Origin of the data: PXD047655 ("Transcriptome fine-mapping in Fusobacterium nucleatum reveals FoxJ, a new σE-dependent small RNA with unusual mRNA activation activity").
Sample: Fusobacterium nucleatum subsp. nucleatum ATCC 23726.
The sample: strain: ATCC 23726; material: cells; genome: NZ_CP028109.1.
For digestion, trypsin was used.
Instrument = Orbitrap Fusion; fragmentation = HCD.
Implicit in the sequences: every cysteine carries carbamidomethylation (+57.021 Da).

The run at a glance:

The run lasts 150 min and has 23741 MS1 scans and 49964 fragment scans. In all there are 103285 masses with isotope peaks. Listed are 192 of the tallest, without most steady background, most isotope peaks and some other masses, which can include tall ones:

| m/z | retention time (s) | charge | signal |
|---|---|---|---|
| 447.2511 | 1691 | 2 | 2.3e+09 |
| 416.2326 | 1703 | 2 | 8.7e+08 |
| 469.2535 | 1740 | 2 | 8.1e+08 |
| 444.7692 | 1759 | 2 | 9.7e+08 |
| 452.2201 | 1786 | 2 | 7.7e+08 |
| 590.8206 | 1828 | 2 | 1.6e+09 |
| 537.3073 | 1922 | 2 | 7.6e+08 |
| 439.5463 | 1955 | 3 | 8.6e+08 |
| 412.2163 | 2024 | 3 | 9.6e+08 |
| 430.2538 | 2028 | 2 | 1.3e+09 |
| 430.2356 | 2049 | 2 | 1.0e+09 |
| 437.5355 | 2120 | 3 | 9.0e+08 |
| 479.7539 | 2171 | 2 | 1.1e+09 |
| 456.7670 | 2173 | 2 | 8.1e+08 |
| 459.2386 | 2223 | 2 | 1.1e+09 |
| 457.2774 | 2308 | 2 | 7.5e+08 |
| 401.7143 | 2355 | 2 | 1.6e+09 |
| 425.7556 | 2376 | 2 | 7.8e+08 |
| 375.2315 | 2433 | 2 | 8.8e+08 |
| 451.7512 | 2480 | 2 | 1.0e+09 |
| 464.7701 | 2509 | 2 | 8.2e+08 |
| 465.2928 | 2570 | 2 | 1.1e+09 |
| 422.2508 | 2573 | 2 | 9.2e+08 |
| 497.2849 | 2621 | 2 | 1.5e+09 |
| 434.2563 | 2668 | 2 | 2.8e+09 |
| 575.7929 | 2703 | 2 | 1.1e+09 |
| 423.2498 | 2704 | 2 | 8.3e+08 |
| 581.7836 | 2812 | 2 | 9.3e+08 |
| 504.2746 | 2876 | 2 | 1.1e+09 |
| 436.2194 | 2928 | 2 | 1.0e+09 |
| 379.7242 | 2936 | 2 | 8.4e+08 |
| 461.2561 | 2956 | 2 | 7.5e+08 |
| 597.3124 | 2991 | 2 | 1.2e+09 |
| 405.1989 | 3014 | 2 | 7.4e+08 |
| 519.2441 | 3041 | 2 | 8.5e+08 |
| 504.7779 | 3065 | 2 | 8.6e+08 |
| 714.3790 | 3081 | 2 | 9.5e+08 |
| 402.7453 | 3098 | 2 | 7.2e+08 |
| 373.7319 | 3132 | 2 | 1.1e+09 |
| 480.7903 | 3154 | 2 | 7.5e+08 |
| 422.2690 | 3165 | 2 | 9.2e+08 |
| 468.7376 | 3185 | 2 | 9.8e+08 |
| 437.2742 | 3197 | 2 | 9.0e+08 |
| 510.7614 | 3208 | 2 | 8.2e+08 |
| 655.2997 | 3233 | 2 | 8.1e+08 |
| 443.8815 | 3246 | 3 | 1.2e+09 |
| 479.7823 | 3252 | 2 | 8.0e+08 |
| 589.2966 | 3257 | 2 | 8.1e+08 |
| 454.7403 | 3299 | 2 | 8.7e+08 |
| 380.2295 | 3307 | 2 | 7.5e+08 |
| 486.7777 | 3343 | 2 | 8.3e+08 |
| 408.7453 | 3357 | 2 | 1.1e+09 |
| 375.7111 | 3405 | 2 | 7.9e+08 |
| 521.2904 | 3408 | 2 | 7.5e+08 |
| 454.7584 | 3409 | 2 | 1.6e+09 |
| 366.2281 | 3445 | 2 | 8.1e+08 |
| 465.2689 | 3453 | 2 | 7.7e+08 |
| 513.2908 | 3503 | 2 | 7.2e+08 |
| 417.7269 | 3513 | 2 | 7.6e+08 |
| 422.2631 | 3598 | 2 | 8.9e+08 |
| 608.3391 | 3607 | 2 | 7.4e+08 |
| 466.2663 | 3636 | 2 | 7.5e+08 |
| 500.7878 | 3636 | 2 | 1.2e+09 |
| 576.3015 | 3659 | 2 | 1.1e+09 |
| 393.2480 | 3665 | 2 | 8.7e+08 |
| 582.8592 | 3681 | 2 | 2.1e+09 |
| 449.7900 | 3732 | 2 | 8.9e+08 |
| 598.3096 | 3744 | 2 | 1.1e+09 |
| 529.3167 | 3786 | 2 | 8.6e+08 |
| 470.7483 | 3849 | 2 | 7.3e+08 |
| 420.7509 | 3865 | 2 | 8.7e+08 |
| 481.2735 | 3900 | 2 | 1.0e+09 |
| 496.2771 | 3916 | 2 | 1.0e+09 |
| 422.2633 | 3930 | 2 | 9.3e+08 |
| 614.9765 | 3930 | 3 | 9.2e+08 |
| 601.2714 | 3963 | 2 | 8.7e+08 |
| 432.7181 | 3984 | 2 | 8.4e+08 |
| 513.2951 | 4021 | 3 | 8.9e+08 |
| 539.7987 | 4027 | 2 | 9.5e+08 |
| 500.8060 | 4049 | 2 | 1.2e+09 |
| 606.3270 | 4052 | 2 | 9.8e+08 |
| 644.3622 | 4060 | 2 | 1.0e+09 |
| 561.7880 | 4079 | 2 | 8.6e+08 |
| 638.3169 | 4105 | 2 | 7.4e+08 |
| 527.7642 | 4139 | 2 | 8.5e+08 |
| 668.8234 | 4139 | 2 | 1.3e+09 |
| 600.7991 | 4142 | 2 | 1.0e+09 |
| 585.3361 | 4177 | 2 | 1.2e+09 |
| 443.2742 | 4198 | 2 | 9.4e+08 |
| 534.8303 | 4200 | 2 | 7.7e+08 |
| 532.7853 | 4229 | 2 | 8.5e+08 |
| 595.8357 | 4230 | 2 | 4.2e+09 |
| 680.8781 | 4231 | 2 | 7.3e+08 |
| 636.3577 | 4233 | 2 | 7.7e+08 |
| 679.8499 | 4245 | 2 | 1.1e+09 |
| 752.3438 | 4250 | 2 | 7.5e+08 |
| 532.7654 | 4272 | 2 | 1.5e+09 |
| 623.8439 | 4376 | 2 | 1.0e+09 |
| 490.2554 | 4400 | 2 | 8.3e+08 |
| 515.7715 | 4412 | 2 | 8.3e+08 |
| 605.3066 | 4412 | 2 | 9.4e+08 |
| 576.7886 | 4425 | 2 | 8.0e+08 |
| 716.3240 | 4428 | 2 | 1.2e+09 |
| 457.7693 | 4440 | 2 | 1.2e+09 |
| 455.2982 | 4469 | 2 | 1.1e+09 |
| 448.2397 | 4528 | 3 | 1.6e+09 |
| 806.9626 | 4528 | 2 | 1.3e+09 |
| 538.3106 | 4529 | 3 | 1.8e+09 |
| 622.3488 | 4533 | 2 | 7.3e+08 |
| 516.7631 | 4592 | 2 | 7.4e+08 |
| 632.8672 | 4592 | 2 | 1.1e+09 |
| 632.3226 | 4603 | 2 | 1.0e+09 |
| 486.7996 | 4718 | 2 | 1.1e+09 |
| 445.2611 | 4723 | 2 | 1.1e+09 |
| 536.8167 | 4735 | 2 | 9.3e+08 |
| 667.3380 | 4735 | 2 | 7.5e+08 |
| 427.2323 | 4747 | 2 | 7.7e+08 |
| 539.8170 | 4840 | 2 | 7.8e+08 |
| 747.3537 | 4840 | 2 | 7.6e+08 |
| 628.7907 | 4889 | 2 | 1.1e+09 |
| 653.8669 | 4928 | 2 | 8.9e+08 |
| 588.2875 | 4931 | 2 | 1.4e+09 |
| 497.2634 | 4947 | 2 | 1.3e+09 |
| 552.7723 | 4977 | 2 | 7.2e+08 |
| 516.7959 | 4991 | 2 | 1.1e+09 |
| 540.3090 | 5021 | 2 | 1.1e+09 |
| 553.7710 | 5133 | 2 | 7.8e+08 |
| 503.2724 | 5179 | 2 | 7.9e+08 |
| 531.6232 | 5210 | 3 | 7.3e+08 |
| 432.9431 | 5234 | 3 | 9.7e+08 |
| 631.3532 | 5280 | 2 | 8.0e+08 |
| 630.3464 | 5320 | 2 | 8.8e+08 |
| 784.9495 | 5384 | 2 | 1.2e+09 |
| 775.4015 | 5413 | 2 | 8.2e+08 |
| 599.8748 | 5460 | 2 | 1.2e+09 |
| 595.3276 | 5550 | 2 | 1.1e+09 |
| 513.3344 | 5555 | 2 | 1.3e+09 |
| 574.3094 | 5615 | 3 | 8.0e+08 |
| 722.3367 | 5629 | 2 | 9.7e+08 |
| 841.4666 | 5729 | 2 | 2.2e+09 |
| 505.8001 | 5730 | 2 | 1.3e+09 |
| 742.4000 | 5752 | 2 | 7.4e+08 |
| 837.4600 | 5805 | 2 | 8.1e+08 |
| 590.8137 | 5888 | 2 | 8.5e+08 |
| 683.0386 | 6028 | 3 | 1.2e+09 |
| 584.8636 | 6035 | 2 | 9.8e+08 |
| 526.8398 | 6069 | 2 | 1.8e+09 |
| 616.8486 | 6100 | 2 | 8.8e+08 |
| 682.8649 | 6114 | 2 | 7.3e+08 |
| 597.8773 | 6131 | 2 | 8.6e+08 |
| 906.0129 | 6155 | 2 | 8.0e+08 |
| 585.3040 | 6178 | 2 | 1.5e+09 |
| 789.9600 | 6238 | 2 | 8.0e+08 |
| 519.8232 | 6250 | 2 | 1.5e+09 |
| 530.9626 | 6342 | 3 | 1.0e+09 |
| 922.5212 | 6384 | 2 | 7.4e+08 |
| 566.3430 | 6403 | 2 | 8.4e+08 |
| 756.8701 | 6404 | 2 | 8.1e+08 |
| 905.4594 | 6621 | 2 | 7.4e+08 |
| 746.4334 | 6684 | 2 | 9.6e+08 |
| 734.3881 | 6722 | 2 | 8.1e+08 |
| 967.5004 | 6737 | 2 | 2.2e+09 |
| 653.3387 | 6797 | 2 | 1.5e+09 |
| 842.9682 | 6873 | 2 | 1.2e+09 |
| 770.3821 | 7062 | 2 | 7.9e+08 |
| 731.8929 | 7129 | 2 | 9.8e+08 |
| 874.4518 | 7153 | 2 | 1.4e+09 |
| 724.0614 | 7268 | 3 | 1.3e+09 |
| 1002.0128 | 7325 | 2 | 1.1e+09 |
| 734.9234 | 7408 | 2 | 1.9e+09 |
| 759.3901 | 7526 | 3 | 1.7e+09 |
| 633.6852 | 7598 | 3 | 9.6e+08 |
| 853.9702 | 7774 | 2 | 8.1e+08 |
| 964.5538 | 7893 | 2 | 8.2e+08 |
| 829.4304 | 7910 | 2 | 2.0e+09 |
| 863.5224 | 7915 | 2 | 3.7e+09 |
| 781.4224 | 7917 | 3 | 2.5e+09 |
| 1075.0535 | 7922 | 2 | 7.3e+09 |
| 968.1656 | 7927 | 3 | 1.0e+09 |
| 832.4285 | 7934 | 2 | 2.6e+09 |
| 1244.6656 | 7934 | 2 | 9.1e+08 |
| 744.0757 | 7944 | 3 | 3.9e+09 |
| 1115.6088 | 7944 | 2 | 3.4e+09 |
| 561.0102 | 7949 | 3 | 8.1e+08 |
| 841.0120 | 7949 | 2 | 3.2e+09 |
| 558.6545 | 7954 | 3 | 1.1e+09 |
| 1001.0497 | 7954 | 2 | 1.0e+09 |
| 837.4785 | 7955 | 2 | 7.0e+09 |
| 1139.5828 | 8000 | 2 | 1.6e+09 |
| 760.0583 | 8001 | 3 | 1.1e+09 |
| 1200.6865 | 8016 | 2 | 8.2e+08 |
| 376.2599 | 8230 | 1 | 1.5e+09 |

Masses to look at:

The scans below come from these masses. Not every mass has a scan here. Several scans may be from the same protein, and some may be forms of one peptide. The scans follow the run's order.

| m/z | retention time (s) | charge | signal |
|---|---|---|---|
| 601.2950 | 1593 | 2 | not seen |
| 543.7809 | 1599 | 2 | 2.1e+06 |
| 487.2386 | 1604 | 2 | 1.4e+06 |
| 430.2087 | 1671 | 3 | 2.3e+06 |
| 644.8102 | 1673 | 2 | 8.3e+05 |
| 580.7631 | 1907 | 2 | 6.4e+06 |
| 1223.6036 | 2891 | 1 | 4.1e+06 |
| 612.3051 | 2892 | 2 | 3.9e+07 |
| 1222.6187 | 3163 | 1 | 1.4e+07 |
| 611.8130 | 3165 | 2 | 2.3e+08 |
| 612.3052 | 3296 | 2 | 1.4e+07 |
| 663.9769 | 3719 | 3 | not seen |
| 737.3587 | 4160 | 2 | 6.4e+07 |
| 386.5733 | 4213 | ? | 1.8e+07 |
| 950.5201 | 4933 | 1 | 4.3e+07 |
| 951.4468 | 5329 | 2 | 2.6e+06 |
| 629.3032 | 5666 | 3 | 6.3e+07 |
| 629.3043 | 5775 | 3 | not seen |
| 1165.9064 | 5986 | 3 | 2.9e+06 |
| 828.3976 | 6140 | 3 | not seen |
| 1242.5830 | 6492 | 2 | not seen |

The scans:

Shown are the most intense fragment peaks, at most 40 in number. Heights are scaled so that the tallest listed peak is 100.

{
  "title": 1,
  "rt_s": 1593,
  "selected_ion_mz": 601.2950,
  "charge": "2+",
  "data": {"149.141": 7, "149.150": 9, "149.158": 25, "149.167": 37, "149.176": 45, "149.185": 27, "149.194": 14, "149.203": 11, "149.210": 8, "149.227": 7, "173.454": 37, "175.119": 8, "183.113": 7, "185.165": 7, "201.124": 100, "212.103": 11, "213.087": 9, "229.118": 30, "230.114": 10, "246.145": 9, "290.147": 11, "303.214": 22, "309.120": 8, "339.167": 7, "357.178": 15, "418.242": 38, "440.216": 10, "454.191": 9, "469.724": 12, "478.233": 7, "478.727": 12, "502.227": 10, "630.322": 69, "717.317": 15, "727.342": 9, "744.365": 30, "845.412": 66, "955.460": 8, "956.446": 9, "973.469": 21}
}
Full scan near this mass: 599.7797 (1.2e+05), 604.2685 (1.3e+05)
Interpreted peaks:
201.12  a2
212.10  internal NP
213.09  internal PD
229.12  b2
230.11  internal QT
303.21  y2
339.17  b3-H2O
357.18  b3
418.24  y3
440.22  b4-H2O
478.23  y8-H2O++
478.73  y8-NH3++
630.32  y5
727.34  y6-NH3
744.37  y6
845.41  y7
955.46  y8-H2O
956.45  y8-NH3
973.47  y8
Call: DLQTNPDDRK
Estimated confidence: firm, 99%
Could also be: nothing close
Source protein: Autotransporter beta-domain protein (HMPREF0397_1283, D5RDJ8)

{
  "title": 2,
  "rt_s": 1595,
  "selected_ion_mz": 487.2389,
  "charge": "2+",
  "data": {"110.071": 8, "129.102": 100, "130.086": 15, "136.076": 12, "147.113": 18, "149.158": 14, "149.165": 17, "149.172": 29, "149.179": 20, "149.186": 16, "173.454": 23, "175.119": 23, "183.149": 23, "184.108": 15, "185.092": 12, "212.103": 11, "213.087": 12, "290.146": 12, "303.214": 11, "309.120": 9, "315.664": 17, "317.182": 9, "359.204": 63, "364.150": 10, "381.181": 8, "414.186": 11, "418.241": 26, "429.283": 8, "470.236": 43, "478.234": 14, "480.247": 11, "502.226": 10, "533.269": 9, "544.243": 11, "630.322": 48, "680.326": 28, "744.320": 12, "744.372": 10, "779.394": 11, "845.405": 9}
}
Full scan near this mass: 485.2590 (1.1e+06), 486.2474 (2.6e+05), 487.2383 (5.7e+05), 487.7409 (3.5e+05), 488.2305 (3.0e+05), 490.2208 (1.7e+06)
Against scan 1, this peptide measures about 228.11 Da lighter. Recurring here: scan 1's y2, y3, y5 and y7.
Interpreted peaks:
129.10  y1-H2O
130.09  y1-NH3
147.11  y1
212.10  b2-H2O
213.09  b2-NH3
303.21  y2
315.66  y5++
414.19  b7++
418.24  y3
478.23  parent-H2O++
533.27  y4
630.32  y5
845.41  y7
Call: QTNPDDRK
Estimated confidence: firm, 99%
Could also be: nothing close
Source protein: Autotransporter beta-domain protein (HMPREF0397_1283, D5RDJ8)

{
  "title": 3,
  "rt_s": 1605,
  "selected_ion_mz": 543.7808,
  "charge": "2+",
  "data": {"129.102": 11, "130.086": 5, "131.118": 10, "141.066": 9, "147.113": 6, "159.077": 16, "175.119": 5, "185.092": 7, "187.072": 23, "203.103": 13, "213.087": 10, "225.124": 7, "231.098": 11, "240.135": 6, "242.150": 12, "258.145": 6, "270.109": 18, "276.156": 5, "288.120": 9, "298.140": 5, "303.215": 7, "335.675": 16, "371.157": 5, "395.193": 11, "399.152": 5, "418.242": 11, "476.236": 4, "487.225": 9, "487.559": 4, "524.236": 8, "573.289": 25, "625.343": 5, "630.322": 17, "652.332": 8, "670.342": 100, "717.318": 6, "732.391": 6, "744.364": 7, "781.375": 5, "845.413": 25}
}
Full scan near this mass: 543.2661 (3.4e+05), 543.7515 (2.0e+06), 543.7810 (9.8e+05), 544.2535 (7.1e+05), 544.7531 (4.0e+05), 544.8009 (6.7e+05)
Against scan 2, this peptide measures about 113.08 Da heavier. Recurring here: scan 2's y1, y2, y3, y5 and y7.
Interpreted peaks:
129.10  y1-H2O
130.09  y1-NH3
147.11  y1
225.12  b2-NH3
242.15  b2
303.22  y2
418.24  y3
630.32  y5
744.36  y6
845.41  y7
Call: LQTNPDDRK
Estimated confidence: firm, 99%
Could also be: nothing close
Source protein: Autotransporter beta-domain protein (HMPREF0397_1283, D5RDJ8)

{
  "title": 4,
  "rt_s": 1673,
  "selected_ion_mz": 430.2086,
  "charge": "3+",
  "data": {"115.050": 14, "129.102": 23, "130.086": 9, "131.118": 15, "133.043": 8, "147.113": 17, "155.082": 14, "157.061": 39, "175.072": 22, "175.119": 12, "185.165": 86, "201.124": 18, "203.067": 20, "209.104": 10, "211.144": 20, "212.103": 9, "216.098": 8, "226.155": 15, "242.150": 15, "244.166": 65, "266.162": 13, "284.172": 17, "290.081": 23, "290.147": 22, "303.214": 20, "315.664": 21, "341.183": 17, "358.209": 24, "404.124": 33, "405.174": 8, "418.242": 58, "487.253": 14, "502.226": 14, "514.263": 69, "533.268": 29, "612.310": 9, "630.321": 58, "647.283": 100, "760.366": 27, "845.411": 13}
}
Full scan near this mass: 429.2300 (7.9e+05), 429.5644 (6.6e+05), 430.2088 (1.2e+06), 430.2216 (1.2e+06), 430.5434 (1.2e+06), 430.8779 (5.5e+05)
Against scan 1, this peptide measures about 87.03 Da heavier. Recurring here: that scan's y2, y3, y5 and y7.
Interpreted peaks:
129.10  y1-H2O
130.09  y1-NH3
147.11  y1
175.07  a2
203.07  b2
303.21  y2
315.66  y5++
418.24  y3
533.27  y4
612.31  y5-H2O
630.32  y5
845.41  y7
Call: SDLQTNPDDRK
Estimated confidence: firm, 99%
Could also be: nothing close
Source protein: Autotransporter beta-domain protein (HMPREF0397_1283, D5RDJ8)
Probably mixed in: VICENPK (2+), giving y2 244.17, y3 358.21, y4 487.25, y5 647.28, y6 760.37

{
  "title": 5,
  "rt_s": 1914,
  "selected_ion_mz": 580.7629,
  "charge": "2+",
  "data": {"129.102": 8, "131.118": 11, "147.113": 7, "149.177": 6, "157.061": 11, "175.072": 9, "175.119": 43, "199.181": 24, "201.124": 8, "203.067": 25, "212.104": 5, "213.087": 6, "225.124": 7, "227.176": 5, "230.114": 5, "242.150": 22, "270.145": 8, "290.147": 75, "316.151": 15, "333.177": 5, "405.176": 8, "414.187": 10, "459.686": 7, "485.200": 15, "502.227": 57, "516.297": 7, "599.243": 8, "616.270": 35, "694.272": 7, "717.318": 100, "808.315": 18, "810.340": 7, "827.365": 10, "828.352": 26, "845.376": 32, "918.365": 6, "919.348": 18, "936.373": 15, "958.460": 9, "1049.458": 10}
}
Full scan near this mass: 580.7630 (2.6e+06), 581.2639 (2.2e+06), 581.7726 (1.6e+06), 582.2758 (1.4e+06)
Against scan 4, the neutral mass is about 128.09 Da lighter. Recurring here: scan 4's b2. Moved by the same mass: that scan's y2 to 175.12 (y1 here), y3 to 290.15 (y2 here), y4 to 405.18 (y3 here), y5 to 502.23 (y4 here), y7 to 717.32 (y6 here).
Interpreted peaks:
175.07  a2
175.12  y1
203.07  b2
212.10  internal NP
213.09  internal PD
230.11  internal QT
242.15  internal LQ
290.15  y2
316.15  b3
405.18  y3
414.19  y7-H2O++
485.20  y4-NH3
502.23  y4
599.24  y5-NH3
616.27  y5
717.32  y6
827.37  y7-H2O
828.35  y7-NH3
845.38  y7
958.46  y8
Call: SDLQTNPDDR
Estimated confidence: firm, 99%
Could also be: nothing close
Source protein: Autotransporter beta-domain protein (HMPREF0397_1283, D5RDJ8)

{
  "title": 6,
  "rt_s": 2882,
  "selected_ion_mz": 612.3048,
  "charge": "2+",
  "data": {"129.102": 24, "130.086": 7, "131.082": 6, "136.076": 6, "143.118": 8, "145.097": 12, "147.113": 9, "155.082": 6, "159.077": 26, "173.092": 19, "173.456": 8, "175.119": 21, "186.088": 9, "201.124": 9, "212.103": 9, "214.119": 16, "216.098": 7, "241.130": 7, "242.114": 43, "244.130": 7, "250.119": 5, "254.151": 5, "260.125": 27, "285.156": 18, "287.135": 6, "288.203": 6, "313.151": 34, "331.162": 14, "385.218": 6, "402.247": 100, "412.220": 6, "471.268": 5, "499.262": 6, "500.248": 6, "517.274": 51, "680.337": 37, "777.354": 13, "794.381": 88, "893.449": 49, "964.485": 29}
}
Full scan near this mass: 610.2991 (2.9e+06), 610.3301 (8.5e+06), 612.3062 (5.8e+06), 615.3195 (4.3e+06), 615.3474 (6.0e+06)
Interpreted peaks:
131.08  a2
136.08  immonium Y
145.10  internal TA-CO
155.08  internal TA-H2O
159.08  b2
173.09  internal TA
175.12  y1
214.12  internal VN
242.11  b3-H2O
260.13  b3
285.16  internal AVN
288.20  y2
313.15  b4-H2O
331.16  b4
385.22  y3-NH3
402.25  y3
412.22  b5-H2O
499.26  y4-H2O
500.25  y4-NH3
517.27  y4
680.34  y5
777.35  y6-NH3
794.38  y6
893.45  y7
964.49  y8
Call: TGTAVNYN(deam)NLR
Estimated confidence: firm, 98%
Could also be: nothing close
Source protein: Autotransporter beta-domain protein (HMPREF0397_1283, D5RDJ8)

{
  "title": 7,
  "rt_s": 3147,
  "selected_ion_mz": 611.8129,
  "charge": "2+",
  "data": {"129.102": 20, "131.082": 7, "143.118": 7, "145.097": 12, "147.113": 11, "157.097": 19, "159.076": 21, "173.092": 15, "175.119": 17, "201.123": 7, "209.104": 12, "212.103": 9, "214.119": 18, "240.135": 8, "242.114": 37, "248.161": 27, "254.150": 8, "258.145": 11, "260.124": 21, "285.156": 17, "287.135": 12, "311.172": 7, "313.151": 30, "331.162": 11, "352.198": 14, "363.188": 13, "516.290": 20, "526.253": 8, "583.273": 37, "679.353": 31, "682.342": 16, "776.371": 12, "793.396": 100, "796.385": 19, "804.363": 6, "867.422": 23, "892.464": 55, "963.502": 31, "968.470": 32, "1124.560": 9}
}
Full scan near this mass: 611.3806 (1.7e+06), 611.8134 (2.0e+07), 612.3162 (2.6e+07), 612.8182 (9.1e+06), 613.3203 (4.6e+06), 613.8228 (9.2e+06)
Against scan 6, the neutral mass is about 0.98 Da lighter. Recurring here: scan 6's b2, b3, b4 and y1. Moved by the same mass: that scan's y4 to 516.29, y5 to 679.35, y6 to 793.40, y7 to 892.46, y8 to 963.50.
Interpreted peaks:
131.08  a2
145.10  internal TA-CO
159.08  b2
173.09  internal TA
175.12  y1
214.12  internal VN
242.11  b3-H2O
260.12  b3
285.16  internal AVN
313.15  b4-H2O
331.16  b4
516.29  y4
679.35  y5
776.37  y6-NH3
793.40  y6
892.46  y7
963.50  y8
Call: TGTAVNYNNLR
Estimated confidence: firm, 99%
Could also be: nothing close
Source protein: Autotransporter beta-domain protein (HMPREF0397_1283, D5RDJ8)
Probably mixed in: VGVTANVGYDTK (2+), giving y1 147.11, b2 157.10, y2 248.16, y3 363.19, y4 526.25, y5 583.27, y6 682.34, y7 796.39, y8 867.42, y9 968.47, y11 1124.56

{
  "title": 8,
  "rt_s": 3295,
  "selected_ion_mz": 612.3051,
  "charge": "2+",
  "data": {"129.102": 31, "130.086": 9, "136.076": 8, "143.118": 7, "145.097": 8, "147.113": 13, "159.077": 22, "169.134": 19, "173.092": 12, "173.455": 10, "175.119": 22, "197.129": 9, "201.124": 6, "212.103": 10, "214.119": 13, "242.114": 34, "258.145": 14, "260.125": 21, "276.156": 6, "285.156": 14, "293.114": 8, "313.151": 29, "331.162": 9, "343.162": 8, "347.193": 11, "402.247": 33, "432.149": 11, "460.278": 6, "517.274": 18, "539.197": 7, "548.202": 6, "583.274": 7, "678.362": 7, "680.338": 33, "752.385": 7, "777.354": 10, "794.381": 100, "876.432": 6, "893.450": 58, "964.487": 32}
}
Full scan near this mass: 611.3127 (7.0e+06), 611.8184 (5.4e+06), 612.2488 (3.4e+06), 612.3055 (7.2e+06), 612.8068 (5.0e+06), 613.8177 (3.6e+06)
Same precursor as scan 6, but 7 min later. The peaks in common include that scan's b4, y1, y3, y4, y5, y6, y7 and y8.
Interpreted peaks:
136.08  immonium Y
145.10  internal TA-CO
159.08  b2
173.09  internal TA
175.12  y1
214.12  internal VN
242.11  b3-H2O
260.13  b3
285.16  internal AVN
313.15  b4-H2O
331.16  b4
343.16  internal N(deam)NL
402.25  y3
517.27  y4
680.34  y5
777.35  y6-NH3
794.38  y6
893.45  y7
964.49  y8
Call: TGTAVNYN(deam)NLR
Estimated confidence: firm, 98%
Could also be: nothing close
Source protein: Autotransporter beta-domain protein (HMPREF0397_1283, D5RDJ8)

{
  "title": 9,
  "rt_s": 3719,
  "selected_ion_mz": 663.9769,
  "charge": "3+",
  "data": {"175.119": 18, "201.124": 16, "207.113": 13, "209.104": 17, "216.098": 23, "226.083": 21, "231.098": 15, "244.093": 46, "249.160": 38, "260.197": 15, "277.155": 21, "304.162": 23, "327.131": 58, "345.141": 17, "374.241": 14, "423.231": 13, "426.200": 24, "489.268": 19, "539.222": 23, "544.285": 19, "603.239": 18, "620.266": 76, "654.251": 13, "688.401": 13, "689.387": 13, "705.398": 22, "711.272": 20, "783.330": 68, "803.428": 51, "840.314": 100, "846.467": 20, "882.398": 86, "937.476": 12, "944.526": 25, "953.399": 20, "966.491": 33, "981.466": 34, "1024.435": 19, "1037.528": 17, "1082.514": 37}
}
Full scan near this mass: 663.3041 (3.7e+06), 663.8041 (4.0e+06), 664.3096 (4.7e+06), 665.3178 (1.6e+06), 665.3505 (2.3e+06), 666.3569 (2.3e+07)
Interpreted peaks:
175.12  y1
544.29  y6
1082.51  b11-NH3
Call: KYGIGMAAGYSEESPAGSGR selected as M+2
Estimated confidence: tentative, 45%
Could also be: something unlisted (tentative, 55%)
Source protein: Autotransporter beta-domain protein (HMPREF0397_1283, D5RDJ8), if the peptide is right

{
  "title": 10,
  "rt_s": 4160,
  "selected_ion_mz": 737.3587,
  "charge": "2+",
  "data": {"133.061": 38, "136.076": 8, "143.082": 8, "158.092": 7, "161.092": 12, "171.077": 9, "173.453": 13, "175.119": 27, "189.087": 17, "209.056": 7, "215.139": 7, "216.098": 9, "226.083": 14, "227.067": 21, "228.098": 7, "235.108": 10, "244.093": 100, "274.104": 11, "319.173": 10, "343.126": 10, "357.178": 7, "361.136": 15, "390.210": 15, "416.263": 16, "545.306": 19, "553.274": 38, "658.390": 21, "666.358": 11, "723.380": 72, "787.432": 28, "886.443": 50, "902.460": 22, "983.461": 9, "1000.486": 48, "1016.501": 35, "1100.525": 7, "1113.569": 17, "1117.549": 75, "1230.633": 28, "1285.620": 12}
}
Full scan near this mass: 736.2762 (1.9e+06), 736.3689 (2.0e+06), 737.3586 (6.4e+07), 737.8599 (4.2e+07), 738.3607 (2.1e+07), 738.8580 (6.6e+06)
Interpreted peaks:
136.08  immonium Y
158.09  y1-NH3
161.09  a2
171.08  b2-H2O
175.12  y1
189.09  b2
216.10  internal ASG
228.10  b3-H2O
235.11  internal YA
274.10  internal TGD
319.17  y3
343.13  b4-H2O
361.14  b4
390.21  y4
553.27  y5
666.36  y6
723.38  y7
886.44  y8
983.46  y9-NH3
1000.49  y9
1113.57  y10
1285.62  y12
Call: STGDLNYGIYASGR
Estimated confidence: good, 90%
Could also be: nothing close
Source protein: Autotransporter beta-domain protein (HMPREF0397_1283, D5RDJ8)

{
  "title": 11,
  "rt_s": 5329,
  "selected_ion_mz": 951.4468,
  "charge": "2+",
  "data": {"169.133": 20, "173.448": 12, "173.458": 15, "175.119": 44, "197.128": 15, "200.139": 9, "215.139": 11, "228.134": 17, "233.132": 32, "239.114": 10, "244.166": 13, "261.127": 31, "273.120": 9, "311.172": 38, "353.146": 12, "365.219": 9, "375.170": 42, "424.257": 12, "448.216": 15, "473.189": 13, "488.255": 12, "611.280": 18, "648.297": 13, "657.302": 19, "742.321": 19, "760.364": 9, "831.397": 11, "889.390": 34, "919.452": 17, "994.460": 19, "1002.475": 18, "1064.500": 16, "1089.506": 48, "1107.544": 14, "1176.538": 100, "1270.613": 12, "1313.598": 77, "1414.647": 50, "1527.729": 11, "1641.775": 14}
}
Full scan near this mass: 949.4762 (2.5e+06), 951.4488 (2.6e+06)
Interpreted peaks:
175.12  y1
197.13  b2-CH4SO
200.14  internal IN-CO
215.14  internal LT
228.13  internal IN
233.13  a2
239.11  internal TH
261.13  b2
273.12  y2-NH3
311.17  b3-CH4SO
375.17  b3
424.26  b4-CH4SO
448.22  y4
488.26  b4
611.28  y5
648.30  y11-H2O++
657.30  y11++
742.32  y6
889.39  y7
919.45  parent-CH4SO++
1002.48  y8
1089.51  y9
1176.54  y10
1313.60  y11
1414.65  y12
1527.73  y13
1641.78  y14
Call: M(ox)INLTHSSIFMYSADR
Estimated confidence: firm, 99%
Could also be: nothing close
Source protein: Autotransporter beta-domain protein (HMPREF0397_1283, D5RDJ8)

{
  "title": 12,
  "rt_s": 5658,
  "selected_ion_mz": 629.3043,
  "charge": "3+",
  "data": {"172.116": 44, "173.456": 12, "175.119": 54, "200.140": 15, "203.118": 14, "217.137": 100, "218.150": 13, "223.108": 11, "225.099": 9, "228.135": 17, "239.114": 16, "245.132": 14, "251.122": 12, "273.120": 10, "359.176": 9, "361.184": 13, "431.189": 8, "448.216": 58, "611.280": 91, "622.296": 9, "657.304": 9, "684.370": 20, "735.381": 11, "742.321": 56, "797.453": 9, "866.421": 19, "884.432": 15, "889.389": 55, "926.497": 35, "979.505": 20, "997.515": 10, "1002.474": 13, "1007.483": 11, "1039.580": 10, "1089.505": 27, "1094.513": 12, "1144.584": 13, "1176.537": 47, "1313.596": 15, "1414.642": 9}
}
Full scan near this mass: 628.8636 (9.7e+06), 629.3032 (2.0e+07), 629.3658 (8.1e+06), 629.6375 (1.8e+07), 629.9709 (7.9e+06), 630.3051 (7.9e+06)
Against scan 11, this peptide measures about 15.99 Da lighter. The peaks in common include scan 11's y6, y7, y8, y9, y10, y11, y11++ and y12. Moved by the same mass: that scan's b2 to 245.13, b3 to 359.18.
Interpreted peaks:
175.12  y1
200.14  internal IN-CO
217.14  a2
225.10  internal HS
228.14  internal IN
239.11  internal TH
245.13  b2
273.12  y2-NH3
359.18  b3
361.18  y3
431.19  y4-NH3
448.22  y4
611.28  y5
657.30  y11++
742.32  y6
866.42  b8-H2O
884.43  b8
889.39  y7
979.51  b9-H2O
997.52  b9
1002.47  y8
1089.51  y9
1144.58  b10
1176.54  y10
1313.60  y11
1414.64  y12
Call: MINLTHSSIFMYSADR
Estimated confidence: firm, 99%
Could also be: nothing close
Source protein: Autotransporter beta-domain protein (HMPREF0397_1283, D5RDJ8)
Probably mixed in: GRLDELIELAK (2+), giving y2 218.15, b6 684.37, b7 797.45, b8 926.50, b9 1039.58

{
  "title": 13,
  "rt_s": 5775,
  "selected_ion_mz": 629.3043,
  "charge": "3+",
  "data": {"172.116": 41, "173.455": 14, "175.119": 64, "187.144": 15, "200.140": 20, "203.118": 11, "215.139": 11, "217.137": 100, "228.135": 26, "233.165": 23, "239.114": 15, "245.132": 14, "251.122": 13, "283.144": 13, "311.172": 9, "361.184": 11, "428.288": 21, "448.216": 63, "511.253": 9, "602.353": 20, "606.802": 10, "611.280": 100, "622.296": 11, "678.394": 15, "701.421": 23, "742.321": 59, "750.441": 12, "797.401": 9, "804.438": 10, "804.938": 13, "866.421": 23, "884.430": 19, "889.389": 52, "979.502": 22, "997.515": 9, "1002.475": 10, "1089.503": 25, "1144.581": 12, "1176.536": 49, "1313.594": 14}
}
Same precursor as scan 12, but 2 min later. The peaks in common include scan 12's y4, y5, y6, y7, y8, y9, y10 and y11.
Interpreted peaks:
175.12  y1
187.14  internal LT-CO
200.14  internal IN-CO
215.14  internal LT
217.14  a2
228.14  internal IN
239.11  internal TH
245.13  b2
361.18  y3
448.22  y4
611.28  y5
742.32  y6
797.40  b7
866.42  b8-H2O
884.43  b8
889.39  y7
979.50  b9-H2O
997.52  b9
1002.48  y8
1089.50  y9
1144.58  b10
1176.54  y10
1313.59  y11
Call: MINLTHSSIFMYSADR
Estimated confidence: firm, 99%
Could also be: nothing close
Source protein: Autotransporter beta-domain protein (HMPREF0397_1283, D5RDJ8)

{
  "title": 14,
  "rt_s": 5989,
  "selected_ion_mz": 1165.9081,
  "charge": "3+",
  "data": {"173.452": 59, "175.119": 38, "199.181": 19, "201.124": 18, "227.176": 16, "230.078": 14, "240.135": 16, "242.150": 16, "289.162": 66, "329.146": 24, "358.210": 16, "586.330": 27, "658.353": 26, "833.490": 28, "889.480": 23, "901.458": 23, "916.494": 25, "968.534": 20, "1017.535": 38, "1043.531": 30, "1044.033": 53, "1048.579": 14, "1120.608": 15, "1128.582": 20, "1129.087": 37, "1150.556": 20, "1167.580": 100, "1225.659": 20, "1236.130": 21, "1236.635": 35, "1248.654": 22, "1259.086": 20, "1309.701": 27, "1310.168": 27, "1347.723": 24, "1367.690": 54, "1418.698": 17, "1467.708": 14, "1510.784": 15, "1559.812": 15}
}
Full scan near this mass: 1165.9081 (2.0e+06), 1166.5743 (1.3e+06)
Interpreted peaks:
175.12  y1
242.15  internal IGA
329.15  b3
358.21  y3-NH3
586.33  y5
889.48  y8
901.46  y17++
1017.54  y10
1043.53  y20++
1044.03  y20++ isotope
1128.58  y22++
1129.09  y22++ isotope
1236.13  y24++
1236.64  y24++ isotope
1510.78  y14
Call: VDNYGTIDFSQGIGNIGAYSYTK(me)GATTTPNSIR
Estimated confidence: speculative, 35%
Could also be: something unlisted (fair, 65%)
Source protein: Autotransporter beta-domain protein (HMPREF0397_1283, D5RDJ8), if the peptide is right

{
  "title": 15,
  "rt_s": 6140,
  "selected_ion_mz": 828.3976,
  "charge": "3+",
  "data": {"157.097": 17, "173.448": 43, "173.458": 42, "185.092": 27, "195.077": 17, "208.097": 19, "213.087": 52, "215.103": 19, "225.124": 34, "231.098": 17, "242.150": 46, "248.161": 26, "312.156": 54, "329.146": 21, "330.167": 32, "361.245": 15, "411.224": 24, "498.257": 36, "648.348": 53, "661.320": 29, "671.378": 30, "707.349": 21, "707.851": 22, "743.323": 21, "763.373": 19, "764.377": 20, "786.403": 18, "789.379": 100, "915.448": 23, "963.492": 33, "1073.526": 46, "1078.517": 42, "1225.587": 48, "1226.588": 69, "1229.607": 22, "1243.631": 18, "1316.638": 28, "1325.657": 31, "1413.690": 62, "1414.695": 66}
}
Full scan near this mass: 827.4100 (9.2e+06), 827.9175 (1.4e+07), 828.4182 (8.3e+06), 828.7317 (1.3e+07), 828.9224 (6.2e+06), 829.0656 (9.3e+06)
Interpreted peaks:
215.10  b2
248.16  y2
312.16  internal TID-H2O
329.15  b3
330.17  internal TID
411.22  y3
498.26  y4
661.32  y5
789.38  y7
1073.53  y10
1243.63  y12
Call: VDNYGTIDFSQGIGNIGAYSYTK
Estimated confidence: good, 90%
Could also be: nothing close
Source protein: Autotransporter beta-domain protein (HMPREF0397_1283, D5RDJ8)
Probably mixed in: LQPSSNLEDYFTLK (2+), giving b2 242.15, y3 361.25, y5 671.38, y6 786.40, y7 915.45, y10 1229.61, y11 1316.64, y12 1413.69

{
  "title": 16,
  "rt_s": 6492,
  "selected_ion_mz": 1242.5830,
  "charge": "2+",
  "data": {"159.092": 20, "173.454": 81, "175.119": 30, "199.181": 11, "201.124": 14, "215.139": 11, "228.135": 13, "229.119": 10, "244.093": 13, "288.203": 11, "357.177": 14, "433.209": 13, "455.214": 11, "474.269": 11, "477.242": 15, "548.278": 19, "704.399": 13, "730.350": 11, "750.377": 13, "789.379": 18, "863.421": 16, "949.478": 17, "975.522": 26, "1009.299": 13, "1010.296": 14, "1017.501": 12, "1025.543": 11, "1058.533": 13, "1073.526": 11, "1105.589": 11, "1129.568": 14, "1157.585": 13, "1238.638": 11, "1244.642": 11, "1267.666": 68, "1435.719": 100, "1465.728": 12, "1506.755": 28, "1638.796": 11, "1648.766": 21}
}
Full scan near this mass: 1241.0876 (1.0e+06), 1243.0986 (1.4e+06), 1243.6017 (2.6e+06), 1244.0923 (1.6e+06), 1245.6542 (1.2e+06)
Interpreted peaks:
789.38  y7
1073.53  y10
Call: VDN(deam)YGTIDFSQGIGNIGAYSYTK
Estimated confidence: speculative, 35%
Could also be: something unlisted (fair, 65%)
Source protein: Autotransporter beta-domain protein (HMPREF0397_1283, D5RDJ8), if the peptide is right

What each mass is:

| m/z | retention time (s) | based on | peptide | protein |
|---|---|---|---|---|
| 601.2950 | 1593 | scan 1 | DLQTNPDDRK | Autotransporter beta-domain protein (D5RDJ8) |
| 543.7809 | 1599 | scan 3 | LQTNPDDRK | Autotransporter beta-domain protein (D5RDJ8) |
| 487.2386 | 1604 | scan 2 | QTNPDDRK | Autotransporter beta-domain protein (D5RDJ8) |
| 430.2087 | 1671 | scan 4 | SDLQTNPDDRK | Autotransporter beta-domain protein (D5RDJ8) |
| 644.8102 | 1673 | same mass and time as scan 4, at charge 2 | SDLQTNPDDRK | Autotransporter beta-domain protein (D5RDJ8) |
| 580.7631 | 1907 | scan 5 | SDLQTNPDDR | Autotransporter beta-domain protein (D5RDJ8) |
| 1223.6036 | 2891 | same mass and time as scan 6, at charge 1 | TGTAVNYN(deam)NLR | Autotransporter beta-domain protein (D5RDJ8) |
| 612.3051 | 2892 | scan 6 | TGTAVNYN(deam)NLR | Autotransporter beta-domain protein (D5RDJ8) |
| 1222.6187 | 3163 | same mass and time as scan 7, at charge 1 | TGTAVNYNNLR | Autotransporter beta-domain protein (D5RDJ8) |
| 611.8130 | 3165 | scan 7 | TGTAVNYNNLR | Autotransporter beta-domain protein (D5RDJ8) |
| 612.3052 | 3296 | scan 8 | TGTAVNYN(deam)NLR | Autotransporter beta-domain protein (D5RDJ8) |
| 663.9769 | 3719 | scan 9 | KYGIGMAAGYSEESPAGSGR selected as M+2 (only a guess) | Autotransporter beta-domain protein (D5RDJ8), if the peptide is right |
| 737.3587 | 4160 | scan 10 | STGDLNYGIYASGR | Autotransporter beta-domain protein (D5RDJ8) |
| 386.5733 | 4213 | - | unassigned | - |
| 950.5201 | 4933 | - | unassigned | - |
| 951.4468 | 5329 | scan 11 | M(ox)INLTHSSIFMYSADR | Autotransporter beta-domain protein (D5RDJ8) |
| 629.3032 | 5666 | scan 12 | MINLTHSSIFMYSADR | Autotransporter beta-domain protein (D5RDJ8) |
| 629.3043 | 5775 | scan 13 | MINLTHSSIFMYSADR | Autotransporter beta-domain protein (D5RDJ8) |
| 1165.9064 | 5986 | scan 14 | VDNYGTIDFSQGIGNIGAYSYTK(me)GATTTPNSIR (only a guess) | Autotransporter beta-domain protein (D5RDJ8), if the peptide is right |
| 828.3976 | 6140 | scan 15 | VDNYGTIDFSQGIGNIGAYSYTK | Autotransporter beta-domain protein (D5RDJ8) |
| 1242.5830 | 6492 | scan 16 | VDN(deam)YGTIDFSQGIGNIGAYSYTK (only a guess) | Autotransporter beta-domain protein (D5RDJ8), if the peptide is right |

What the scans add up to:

- Scans 1, 2, 3, 4, 5, 6, 7, 8, 10, 11, 12, 13 and 15: 9 peptides of Autotransporter beta-domain protein (HMPREF0397_1283, D5RDJ8). These scans cover residues 1598-1661 and 1681-1691 of its 2368 residues. Scans 9, 14 and 16 may belong here too.